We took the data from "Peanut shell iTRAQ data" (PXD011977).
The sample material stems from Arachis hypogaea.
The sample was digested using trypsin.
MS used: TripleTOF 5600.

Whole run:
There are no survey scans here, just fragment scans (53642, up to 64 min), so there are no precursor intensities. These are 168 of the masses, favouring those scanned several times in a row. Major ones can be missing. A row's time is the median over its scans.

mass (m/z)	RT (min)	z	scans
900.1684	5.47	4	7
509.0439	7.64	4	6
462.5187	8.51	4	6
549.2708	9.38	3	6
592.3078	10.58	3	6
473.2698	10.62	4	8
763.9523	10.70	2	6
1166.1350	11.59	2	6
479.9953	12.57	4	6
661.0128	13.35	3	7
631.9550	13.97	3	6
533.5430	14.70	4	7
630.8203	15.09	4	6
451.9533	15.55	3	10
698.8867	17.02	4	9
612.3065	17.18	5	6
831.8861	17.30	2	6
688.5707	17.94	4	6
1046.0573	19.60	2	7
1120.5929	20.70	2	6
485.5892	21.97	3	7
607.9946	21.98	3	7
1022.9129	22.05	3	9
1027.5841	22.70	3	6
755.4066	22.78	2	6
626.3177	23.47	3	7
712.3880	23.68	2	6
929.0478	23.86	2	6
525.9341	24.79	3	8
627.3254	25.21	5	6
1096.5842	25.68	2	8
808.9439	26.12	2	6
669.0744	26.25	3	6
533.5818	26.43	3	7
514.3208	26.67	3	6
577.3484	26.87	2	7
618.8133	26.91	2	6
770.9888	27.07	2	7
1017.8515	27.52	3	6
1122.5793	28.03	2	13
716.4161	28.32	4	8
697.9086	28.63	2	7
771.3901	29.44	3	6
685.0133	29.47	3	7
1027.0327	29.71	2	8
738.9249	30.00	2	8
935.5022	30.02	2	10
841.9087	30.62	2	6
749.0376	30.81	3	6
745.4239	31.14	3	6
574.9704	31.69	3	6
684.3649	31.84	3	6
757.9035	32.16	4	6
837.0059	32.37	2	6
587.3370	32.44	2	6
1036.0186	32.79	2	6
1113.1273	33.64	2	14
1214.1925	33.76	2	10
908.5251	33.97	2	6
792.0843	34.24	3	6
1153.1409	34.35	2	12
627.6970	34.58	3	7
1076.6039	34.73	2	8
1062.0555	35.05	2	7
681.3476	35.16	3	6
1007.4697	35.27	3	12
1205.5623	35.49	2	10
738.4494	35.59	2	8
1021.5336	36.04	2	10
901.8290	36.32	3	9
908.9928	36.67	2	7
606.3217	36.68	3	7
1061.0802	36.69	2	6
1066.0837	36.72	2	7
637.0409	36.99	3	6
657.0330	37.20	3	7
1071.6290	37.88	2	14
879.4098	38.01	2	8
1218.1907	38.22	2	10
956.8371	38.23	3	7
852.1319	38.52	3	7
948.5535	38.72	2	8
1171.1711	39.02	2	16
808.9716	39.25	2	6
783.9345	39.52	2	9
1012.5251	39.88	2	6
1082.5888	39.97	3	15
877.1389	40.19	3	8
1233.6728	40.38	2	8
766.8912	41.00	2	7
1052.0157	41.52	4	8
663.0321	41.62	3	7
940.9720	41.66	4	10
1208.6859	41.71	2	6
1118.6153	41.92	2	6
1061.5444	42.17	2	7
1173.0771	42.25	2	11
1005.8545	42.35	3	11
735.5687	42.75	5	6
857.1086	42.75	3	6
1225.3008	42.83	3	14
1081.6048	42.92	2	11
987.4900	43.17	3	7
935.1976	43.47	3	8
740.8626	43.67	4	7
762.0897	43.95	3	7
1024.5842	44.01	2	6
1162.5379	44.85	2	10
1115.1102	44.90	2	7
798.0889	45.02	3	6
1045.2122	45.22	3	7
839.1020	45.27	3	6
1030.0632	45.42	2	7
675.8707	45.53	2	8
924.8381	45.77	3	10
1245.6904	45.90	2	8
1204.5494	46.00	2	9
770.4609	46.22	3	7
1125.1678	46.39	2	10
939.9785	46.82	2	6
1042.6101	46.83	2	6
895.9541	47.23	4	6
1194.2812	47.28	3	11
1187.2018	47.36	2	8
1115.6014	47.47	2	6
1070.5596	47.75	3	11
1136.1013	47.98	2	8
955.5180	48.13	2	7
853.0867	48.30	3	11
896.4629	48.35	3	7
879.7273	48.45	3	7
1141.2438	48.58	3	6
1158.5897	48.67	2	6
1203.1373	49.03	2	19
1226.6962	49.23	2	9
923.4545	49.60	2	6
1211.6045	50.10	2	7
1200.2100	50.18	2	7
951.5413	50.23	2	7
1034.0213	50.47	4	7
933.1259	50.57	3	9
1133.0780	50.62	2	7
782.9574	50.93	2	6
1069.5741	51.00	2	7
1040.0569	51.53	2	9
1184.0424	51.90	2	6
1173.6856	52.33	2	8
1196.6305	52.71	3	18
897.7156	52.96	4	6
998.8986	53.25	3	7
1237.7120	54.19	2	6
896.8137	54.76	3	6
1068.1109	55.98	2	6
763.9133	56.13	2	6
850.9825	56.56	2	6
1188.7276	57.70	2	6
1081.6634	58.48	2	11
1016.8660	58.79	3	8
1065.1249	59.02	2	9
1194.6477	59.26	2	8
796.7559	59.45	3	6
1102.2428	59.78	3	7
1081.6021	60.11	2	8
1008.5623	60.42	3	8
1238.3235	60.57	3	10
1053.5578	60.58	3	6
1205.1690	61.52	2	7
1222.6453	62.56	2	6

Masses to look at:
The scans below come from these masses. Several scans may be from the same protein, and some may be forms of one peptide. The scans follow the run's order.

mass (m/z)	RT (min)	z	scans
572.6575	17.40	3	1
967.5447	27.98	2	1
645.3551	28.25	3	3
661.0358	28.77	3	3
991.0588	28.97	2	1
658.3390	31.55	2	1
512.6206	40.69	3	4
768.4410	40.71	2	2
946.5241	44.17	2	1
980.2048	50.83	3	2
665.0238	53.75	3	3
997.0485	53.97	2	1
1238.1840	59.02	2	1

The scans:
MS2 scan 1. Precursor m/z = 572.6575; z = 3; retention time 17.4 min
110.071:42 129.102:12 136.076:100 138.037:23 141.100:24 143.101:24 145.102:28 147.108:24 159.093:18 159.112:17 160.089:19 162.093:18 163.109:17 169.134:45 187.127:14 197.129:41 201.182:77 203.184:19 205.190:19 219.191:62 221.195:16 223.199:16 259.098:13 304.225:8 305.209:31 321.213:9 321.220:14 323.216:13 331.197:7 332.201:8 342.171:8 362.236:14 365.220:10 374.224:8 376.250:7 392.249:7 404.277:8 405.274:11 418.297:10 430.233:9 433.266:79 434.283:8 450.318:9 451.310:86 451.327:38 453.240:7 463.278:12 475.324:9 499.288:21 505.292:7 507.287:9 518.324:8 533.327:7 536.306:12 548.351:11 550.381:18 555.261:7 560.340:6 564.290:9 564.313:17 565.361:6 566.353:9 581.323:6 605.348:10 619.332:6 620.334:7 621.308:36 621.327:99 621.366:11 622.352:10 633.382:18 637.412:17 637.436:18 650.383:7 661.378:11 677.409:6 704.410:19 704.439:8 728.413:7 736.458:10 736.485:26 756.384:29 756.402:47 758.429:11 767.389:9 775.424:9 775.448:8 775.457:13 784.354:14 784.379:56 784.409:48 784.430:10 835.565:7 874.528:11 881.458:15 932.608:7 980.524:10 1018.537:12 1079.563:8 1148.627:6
Top hit: (+304.21)-QMGYPVVSVK(+304.21), confident, 99%
Protein: Aminopeptidase (Ahy_A08g038721, A0A445BU74)
Marked peaks:
immonium Y 136.076
a1 405.274
b1 433.266
y1 451.310
a2 536.306
y2 550.381
b2 564.313
b3 621.327
y3 637.412
y4 736.485
a4 756.402
b4 784.409
y5 835.565
b5 881.458
y6 932.608
b6 980.524
b8-H2O 1148.627

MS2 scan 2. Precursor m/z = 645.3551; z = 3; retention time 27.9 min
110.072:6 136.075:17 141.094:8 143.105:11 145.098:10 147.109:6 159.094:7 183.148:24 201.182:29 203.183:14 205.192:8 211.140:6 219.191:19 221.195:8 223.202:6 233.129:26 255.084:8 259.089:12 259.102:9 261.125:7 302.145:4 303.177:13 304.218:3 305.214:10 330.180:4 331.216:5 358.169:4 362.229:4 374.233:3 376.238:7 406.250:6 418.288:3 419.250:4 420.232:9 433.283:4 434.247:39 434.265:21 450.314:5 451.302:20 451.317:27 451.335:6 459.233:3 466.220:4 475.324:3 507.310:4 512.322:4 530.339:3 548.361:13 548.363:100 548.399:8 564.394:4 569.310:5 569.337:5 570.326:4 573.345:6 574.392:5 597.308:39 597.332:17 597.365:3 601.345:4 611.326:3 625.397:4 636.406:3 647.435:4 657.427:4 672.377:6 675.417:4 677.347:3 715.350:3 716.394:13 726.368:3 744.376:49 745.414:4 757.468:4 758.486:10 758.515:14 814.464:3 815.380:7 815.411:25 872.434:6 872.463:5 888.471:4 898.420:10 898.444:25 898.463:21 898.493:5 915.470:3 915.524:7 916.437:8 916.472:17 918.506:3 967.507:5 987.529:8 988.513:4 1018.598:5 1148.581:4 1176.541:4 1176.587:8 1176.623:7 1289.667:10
Top hit: (+304.21)-EYFATPYPLPK(+304.21), confident, 99%
Protein: a variant or close relative of Aminopeptidase (Ahy_A08g038721, A0A445BU74)
Marked peaks:
immonium Y 136.075
int. PYP 358.169
a1 406.250
b1 434.247
y1 451.317
y2 548.363
a2 569.310
b2 597.308
a3 716.394
b3-H2O 726.368
b3 744.376
y4 758.515
b4 815.411
b5-H2O 898.463
b5 916.472
y6 1018.598
a7 1148.581
b7 1176.587

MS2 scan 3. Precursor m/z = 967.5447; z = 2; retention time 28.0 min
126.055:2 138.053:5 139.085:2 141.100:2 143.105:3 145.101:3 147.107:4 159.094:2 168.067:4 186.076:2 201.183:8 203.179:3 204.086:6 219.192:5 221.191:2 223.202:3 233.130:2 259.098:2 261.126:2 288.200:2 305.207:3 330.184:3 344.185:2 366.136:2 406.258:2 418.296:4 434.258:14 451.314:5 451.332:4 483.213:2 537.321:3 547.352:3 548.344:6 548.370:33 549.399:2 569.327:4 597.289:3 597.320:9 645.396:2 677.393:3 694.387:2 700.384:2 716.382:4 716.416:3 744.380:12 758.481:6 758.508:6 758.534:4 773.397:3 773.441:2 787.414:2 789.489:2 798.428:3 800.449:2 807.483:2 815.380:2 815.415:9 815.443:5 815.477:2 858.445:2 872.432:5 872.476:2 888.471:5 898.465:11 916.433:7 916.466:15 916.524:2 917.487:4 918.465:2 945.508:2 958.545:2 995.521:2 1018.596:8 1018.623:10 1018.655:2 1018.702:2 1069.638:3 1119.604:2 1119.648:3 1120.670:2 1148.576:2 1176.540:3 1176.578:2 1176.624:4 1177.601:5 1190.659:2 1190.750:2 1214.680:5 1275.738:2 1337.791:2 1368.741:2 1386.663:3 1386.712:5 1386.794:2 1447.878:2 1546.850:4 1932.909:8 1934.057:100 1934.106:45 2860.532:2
Same neutral mass as scan 2, in a different charge state and at about the same time. Shared peaks include scan 2's b2, b3, b4, b5, b7, y1, y2 and y4.
Top hit: (+304.21)-EYFATPYPLPK(+304.21), confident, 99%
Protein: a variant or close relative of Aminopeptidase (Ahy_A08g038721, A0A445BU74)
Marked peaks:
a1 406.258
b1 434.258
y1 451.314
y2 548.370
a2 569.327
b2 597.320
a3 716.382
b3 744.380
y4 758.508
b4 815.415
a5 888.471
b5-H2O 898.465
b5 916.466
prec-H2O++ 958.545
b6-H2O 995.521
y6 1018.623
b7 1176.578
y9 1337.791
b9-H2O 1368.741
b9 1386.712

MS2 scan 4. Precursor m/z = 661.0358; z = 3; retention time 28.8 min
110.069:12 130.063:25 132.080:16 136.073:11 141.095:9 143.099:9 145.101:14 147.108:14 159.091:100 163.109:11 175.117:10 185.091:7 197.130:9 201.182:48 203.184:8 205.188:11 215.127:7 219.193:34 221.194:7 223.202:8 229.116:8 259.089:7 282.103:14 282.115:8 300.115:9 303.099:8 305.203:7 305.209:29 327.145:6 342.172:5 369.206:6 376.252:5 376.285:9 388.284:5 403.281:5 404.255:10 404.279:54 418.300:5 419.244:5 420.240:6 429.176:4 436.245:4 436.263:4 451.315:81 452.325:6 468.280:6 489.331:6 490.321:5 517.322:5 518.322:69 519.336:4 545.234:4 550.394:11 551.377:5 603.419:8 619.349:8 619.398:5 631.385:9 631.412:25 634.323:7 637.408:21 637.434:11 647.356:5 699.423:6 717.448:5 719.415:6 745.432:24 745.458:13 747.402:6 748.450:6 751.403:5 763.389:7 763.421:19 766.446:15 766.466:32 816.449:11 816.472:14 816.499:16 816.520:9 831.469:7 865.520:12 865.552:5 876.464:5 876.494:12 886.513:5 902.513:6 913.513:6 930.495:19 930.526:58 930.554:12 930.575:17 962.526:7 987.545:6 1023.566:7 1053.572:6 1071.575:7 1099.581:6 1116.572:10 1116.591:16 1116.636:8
Top hit: (+304.21)-VNINANWVESVK(+304.21), confident, 99%
Protein: Aminopeptidase (Ahy_A08g038721, A0A445BU74) (or a close relative)
Marked peaks:
immonium W 159.091
int. VE 229.116
whole tag 305.209
a1 376.285
b1 404.279
y1 451.315
a2 490.321
b2 518.322
y2 550.394
a3 603.419
y3-H2O 619.398
b3 631.412
y3 637.408
a4 717.448
b4 745.458
y4-H2O 748.450
y4 766.466
b5 816.499
y5 865.520
b6-NH3 913.513
b6 930.526
b7-NH3 1099.581
b7 1116.591

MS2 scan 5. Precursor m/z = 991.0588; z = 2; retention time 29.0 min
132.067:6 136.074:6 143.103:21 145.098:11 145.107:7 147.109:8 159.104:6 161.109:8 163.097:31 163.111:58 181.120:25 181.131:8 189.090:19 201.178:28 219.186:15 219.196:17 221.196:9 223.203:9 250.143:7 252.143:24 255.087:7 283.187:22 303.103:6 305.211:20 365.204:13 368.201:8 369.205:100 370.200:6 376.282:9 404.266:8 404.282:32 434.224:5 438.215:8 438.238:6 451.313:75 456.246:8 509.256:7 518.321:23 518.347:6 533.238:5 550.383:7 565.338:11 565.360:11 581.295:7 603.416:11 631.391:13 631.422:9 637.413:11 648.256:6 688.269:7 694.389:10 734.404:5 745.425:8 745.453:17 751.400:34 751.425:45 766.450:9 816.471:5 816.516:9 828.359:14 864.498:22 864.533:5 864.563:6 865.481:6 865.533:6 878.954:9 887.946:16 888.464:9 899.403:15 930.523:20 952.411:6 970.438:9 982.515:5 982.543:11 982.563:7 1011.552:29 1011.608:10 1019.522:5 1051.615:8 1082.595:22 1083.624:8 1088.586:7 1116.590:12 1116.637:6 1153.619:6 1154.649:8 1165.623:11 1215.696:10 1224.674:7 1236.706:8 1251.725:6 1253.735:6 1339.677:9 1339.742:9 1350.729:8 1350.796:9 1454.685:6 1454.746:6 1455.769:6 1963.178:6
Same neutral mass as scan 4, at another charge and at about the same time. Recurring here: that scan's b4, b6, b7, y1, y2, y3, y4 and y5.
Top hit: (+304.21)-VNINANWVESVK(+304.21), confident, 99%
Protein: Aminopeptidase (Ahy_A08g038721, A0A445BU74) (or a close relative)
Marked peaks:
whole tag 305.211
a1 376.282
b1 404.282
y1 451.313
b2 518.321
y2 550.383
a3 603.416
y3 637.413
b4 745.453
y4 766.450
y5 865.533
b6 930.523
prec-NH3++ 982.563
y6 1051.615
b7 1116.590
b8 1215.696
y8 1236.706
y9 1350.729

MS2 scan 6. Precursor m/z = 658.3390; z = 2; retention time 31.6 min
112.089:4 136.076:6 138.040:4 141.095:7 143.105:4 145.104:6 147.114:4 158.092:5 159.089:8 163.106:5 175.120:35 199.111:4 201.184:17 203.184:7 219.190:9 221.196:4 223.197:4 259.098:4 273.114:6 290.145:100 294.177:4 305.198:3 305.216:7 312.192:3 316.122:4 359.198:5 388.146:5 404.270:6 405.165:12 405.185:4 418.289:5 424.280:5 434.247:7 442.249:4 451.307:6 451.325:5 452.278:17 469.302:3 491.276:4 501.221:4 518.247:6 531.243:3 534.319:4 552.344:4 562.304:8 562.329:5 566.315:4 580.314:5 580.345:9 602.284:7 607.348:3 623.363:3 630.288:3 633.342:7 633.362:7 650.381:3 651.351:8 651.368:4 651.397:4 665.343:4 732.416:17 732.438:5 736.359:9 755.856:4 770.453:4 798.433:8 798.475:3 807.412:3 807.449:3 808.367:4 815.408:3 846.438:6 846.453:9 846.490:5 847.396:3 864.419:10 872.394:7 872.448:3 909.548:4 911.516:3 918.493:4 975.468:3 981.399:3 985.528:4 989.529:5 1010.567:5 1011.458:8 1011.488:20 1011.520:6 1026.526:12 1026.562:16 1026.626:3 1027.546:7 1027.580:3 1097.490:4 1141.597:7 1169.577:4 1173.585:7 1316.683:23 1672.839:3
Top hit: (+304.21)-FQAFLN(+0.98)DR, confident, 99%
Protein: Aminopeptidase (Ahy_A08g038721, A0A445BU74)
Marked peaks:
y1-NH3 158.092
y1 175.120
y2-NH3 273.114
y2 290.145
y3-NH3 388.146
y3 405.165
a1 424.280
b1 452.278
y4-NH3 501.221
y4 518.247
a2 552.344
b2-H2O 562.329
b2 580.345
b3-H2O 633.362
b3 651.368
y6 736.359
b4 798.433
y7-NH3 847.396
y7 864.419
b5 911.516
b6 1026.562
b7 1141.597

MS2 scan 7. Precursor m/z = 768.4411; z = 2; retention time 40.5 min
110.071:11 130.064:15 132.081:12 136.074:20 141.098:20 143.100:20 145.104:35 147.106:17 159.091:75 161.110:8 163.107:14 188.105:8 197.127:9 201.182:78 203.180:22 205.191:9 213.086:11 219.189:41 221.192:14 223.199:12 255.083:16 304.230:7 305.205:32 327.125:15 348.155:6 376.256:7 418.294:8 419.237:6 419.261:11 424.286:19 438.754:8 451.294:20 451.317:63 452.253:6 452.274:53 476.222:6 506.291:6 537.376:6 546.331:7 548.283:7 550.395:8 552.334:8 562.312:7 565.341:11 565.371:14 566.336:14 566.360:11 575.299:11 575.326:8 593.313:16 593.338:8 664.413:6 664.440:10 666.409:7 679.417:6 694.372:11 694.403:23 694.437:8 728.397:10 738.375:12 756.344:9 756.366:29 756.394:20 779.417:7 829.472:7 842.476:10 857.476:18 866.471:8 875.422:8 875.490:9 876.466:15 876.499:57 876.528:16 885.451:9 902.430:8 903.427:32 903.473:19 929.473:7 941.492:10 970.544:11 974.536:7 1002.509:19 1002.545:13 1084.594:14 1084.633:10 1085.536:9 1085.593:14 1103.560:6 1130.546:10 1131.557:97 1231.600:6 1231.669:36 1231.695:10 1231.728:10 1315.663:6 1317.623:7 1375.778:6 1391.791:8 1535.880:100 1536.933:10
Top hit: (+304.21)-FLEYLDK(+304.21), confident, 98%
Protein: AAA+ ATPase domain-containing protein (Ahy_A03g010386, A0A445DM32)
Marked peaks:
immonium Y 136.074
a1 424.286
y1 451.317
b1 452.274
a2 537.376
b2 565.371
y2 566.336
a3 666.409
y3 679.417
b3 694.403
a4 829.472
y4 842.476
b4 857.476
b5 970.544
y6 1084.633
b6 1085.593
prec 1535.880

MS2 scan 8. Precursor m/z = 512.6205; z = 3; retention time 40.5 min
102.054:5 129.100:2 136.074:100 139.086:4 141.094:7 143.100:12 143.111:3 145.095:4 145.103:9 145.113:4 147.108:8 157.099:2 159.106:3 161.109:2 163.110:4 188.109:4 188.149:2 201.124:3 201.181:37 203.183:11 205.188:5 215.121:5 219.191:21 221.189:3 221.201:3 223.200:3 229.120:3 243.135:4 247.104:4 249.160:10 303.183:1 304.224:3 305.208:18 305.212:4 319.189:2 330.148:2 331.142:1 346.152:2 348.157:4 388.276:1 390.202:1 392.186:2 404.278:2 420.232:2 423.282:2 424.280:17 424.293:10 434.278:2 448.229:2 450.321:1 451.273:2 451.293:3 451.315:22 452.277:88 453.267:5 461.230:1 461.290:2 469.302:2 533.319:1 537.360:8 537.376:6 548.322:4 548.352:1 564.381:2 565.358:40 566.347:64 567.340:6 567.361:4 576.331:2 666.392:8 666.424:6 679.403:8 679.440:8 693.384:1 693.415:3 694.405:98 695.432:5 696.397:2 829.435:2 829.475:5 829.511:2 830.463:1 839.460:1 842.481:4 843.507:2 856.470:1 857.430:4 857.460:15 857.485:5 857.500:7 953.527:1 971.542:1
Same neutral mass as scan 7, in a different charge state and at about the same time. Recurring here: that scan's b1, b2, b3, b4, y1, y2 and y4.
Top hit: (+304.21)-FLEYLDK(+304.21), confident, 99%
Protein: AAA+ ATPase domain-containing protein (Ahy_A03g010386, A0A445DM32)
Marked peaks:
immonium E 102.054
immonium Y 136.074
whole tag 305.212
a1 424.280
y1 451.315
b1 452.277
a2 537.376
y2-H2O 548.322
b2 565.358
y2 566.347
a3 666.424
y3 679.440
b3 694.405
a4 829.475
b4-H2O 839.460
y4 842.481
b4 857.460
y5-H2O 953.527
y5 971.542

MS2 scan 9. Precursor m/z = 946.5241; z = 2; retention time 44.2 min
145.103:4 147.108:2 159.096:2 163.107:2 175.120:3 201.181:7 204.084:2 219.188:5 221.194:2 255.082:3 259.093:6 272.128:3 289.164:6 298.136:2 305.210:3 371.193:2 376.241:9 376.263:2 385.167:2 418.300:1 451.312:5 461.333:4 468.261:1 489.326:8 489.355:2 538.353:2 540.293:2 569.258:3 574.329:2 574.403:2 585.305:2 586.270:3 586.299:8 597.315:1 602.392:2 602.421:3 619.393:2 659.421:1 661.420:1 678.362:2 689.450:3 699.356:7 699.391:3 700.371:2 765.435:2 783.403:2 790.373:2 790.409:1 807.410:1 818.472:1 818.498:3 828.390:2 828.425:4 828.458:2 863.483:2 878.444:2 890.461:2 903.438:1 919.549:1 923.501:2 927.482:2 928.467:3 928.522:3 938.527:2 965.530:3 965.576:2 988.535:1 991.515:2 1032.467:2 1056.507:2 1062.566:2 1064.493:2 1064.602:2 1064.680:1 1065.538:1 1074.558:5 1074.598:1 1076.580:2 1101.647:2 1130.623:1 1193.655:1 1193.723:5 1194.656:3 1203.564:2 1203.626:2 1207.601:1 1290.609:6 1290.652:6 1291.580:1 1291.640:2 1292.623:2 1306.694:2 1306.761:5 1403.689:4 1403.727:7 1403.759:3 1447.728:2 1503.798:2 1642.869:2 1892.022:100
Top hit: (+304.21)-ALLSEFVEIPAENR, confident, 99%
Protein: AAA+ ATPase domain-containing protein (Ahy_A03g010386, A0A445DM32)
Marked peaks:
y1 175.120
y2 289.164
a2 461.333
b2 489.326
y5-NH3 569.258
y5 586.299
b3 602.421
b4 689.450
y6 699.391
b5 818.498
y7 828.425
y8 927.482
b6 965.576
y9 1074.558
b8 1193.655
y11 1290.652
b9 1306.761
y12 1403.727

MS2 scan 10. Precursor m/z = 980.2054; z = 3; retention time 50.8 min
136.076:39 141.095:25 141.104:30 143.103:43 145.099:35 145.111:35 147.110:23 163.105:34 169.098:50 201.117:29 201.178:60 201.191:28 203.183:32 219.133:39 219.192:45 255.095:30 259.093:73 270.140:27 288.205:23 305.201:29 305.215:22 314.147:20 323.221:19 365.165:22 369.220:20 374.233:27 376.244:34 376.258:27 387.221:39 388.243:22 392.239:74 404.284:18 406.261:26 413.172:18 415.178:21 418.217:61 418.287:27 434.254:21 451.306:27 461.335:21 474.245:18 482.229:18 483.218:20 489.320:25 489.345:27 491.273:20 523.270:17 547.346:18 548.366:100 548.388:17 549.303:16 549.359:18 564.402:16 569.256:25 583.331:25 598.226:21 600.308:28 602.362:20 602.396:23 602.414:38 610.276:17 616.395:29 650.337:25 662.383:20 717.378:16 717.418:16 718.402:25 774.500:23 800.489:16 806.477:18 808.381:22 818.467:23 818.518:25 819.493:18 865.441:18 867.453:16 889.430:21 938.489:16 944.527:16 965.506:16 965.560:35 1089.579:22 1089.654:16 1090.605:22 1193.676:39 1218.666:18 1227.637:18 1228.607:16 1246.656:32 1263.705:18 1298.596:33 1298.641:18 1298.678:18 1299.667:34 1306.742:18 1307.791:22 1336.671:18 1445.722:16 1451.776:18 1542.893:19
Top hit: (+304.21)-ALLSEFVEIPAENRVPPSTPVPATV picked at isotope +1, unlikely, 35% / (+304.21)-ALLSEFVEIPAEN(+0.98)RVPPSTPVPATV, unlikely, 10%
The extra dalton could be deamidation or an isotope peak.
Protein: AAA+ ATPase domain-containing protein (Ahy_A03g010386, A0A445DM32), if the peptide is right
Marked peaks (best match):
y2 219.133
y4-H2O 369.220
b1 376.244
y4 387.221
a2 461.335
y6 583.331
b3 602.414
b5-H2O 800.489
y10 965.506
b6 965.560
b8 1193.676
b9 1306.742

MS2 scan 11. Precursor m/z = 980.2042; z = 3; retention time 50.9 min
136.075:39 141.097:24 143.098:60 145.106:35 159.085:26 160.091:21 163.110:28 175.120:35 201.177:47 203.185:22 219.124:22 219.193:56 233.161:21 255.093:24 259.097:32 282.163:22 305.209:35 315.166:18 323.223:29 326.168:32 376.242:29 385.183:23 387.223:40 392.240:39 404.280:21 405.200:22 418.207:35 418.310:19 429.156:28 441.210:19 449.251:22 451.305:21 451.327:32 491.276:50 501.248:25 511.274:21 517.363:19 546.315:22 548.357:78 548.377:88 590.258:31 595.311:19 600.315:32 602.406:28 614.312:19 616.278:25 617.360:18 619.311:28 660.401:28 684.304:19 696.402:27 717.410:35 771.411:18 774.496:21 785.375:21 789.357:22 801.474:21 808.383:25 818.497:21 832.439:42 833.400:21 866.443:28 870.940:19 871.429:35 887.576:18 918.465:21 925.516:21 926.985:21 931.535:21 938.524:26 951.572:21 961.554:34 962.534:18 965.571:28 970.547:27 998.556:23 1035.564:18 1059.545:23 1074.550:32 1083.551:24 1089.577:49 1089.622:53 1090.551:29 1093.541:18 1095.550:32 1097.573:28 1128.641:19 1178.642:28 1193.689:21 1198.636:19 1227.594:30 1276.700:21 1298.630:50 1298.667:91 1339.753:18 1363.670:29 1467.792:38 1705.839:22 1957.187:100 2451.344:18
Top hit: (+304.21)-ALLSEFVEIPAEN(+0.98)RVPPSTPVPATV, unlikely, 20% / (+304.21)-GNAIPLEK(+304.21)SRDC(+57.02)SWAPIFIR, unlikely, 15%
The evidence is split between these peptides.
Protein: AAA+ ATPase domain-containing protein (Ahy_A03g010386, A0A445DM32), if the peptide is right
Marked peaks (best match):
b1 376.242
y4 387.223
b3 602.406
y8 771.411
b5 818.497
b6 965.571
b19++ 1178.642
b8 1193.689
b21++ 1276.700

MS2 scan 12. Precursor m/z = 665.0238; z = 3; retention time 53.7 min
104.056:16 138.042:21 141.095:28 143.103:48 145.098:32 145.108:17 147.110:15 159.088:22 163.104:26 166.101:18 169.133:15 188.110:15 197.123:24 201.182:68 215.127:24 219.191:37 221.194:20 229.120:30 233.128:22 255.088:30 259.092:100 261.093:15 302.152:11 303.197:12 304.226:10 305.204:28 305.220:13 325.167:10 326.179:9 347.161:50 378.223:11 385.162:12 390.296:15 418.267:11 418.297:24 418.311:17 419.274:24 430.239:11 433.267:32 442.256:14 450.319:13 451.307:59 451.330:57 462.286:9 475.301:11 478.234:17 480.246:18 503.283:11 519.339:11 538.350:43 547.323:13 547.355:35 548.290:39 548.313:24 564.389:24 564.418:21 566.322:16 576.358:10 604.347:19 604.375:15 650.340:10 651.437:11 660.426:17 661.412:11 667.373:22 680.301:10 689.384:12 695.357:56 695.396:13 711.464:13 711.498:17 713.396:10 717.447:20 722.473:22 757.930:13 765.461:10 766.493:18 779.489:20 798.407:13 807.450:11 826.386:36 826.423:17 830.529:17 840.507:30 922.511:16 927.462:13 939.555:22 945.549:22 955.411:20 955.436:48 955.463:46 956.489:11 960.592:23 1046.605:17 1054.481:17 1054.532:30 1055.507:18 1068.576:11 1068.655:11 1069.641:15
Top hit: (+304.21)-QDFMEVVEFLK(+304.21), probable, 90%
Protein: AAA+ ATPase domain-containing protein (Ahy_A03g010386, A0A445DM32)
Marked peaks:
b1 433.267
y1 451.307
b2 548.290
y2 564.389
a3 667.373
b3 695.357
y3 711.464
a4 798.407
b4 826.423
y4 840.507
b5 955.463
b6 1054.532

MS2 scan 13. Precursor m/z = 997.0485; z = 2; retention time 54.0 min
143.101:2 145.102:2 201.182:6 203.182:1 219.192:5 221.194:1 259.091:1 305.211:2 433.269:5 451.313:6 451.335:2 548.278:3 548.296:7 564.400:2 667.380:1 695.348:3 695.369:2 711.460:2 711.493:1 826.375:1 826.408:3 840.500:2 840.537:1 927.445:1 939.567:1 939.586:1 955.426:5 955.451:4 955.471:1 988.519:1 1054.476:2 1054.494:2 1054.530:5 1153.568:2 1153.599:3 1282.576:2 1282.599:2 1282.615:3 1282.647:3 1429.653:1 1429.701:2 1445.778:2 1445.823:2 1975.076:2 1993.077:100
The same neutral mass as scan 12, at another charge and at about the same time. The peaks in common include scan 12's b3, b4, b5, b6, y1, y2, y3 and y4.
Top hit: (+304.21)-QDFMEVVEFLK(+304.21), confident, 99%
Protein: AAA+ ATPase domain-containing protein (Ahy_A03g010386, A0A445DM32)
Marked peaks:
whole tag 305.211
b1 433.269
y1 451.313
b2 548.296
y2 564.400
a3 667.380
b3 695.369
y3 711.460
b4 826.408
y4 840.500
y5 939.586
b5 955.451
prec-NH3++ 988.519
b6 1054.530
b7 1153.599
b8 1282.615
b9 1429.701
y9 1445.823

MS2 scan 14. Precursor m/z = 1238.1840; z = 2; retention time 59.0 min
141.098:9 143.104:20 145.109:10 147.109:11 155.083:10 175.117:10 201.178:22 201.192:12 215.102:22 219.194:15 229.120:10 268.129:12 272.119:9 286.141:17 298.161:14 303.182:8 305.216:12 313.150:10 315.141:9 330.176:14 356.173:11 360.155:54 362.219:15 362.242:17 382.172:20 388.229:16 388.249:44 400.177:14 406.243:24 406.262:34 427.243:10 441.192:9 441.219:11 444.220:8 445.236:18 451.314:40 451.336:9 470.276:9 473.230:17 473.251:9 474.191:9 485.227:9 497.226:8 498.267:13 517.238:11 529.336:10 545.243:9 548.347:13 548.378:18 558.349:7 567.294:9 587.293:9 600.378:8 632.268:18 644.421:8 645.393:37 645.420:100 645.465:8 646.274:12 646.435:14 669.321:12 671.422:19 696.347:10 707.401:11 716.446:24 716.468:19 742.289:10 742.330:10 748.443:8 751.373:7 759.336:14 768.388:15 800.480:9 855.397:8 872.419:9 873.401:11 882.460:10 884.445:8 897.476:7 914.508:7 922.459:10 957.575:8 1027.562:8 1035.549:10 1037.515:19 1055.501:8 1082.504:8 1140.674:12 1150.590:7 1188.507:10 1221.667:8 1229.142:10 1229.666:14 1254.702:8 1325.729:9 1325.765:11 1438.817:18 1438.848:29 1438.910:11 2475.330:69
Top hit: (+304.21)-TPGFSGADLANLLNEAAILAGR, confident, 99%
Protein: AAA+ ATPase domain-containing protein (Ahy_A03g010386, A0A445DM32)
Marked peaks:
y1 175.117
y3 303.182
b1 406.262
y5 529.336
y6 600.378
y7 671.422
b4 707.401
y9-NH3 897.476
y9 914.508
y21++ 1035.549
b8 1037.515
y11 1140.674
b9 1150.590
prec-NH3++ 1229.666
y12 1254.702
y13 1325.765
y14 1438.848
prec 2475.330

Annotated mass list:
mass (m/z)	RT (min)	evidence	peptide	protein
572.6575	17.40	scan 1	(+304.21)-QMGYPVVSVK(+304.21)	Aminopeptidase (A0A445BU74)
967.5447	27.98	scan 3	(+304.21)-EYFATPYPLPK(+304.21)	a variant or close relative of Aminopeptidase (A0A445BU74)
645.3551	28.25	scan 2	(+304.21)-EYFATPYPLPK(+304.21)	a variant or close relative of Aminopeptidase (A0A445BU74)
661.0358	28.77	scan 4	(+304.21)-VNINANWVESVK(+304.21)	Aminopeptidase (A0A445BU74) (or a close relative)
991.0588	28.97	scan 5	(+304.21)-VNINANWVESVK(+304.21)	Aminopeptidase (A0A445BU74) (or a close relative)
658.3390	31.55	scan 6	(+304.21)-FQAFLN(+0.98)DR	Aminopeptidase (A0A445BU74)
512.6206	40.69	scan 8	(+304.21)-FLEYLDK(+304.21)	AAA+ ATPase domain-containing protein (A0A445DM32)
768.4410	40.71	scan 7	(+304.21)-FLEYLDK(+304.21)	AAA+ ATPase domain-containing protein (A0A445DM32)
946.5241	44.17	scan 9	(+304.21)-ALLSEFVEIPAENR	AAA+ ATPase domain-containing protein (A0A445DM32)
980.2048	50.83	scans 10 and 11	(+304.21)-ALLSEFVEIPAENRVPPSTPVPATV picked at isotope +1 (only a guess)	AAA+ ATPase domain-containing protein (A0A445DM32), if the peptide is right
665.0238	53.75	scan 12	(+304.21)-QDFMEVVEFLK(+304.21)	AAA+ ATPase domain-containing protein (A0A445DM32)
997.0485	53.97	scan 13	(+304.21)-QDFMEVVEFLK(+304.21)	AAA+ ATPase domain-containing protein (A0A445DM32)
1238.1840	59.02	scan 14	(+304.21)-TPGFSGADLANLLNEAAILAGR	AAA+ ATPase domain-containing protein (A0A445DM32)

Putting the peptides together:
- Scans 1, 2, 3, 4, 5 and 6: 4 peptides of Aminopeptidase (Ahy_A08g038721, A0A445BU74) or of its close relatives.
- Scans 7, 8, 9, 12, 13 and 14: 4 peptides of AAA+ ATPase domain-containing protein (Ahy_A03g010386, A0A445DM32). These scans cover residues 109-115, 248-258, 439-460 and 676-689 of its 700 residues. Scans 10 and 11 may belong here too.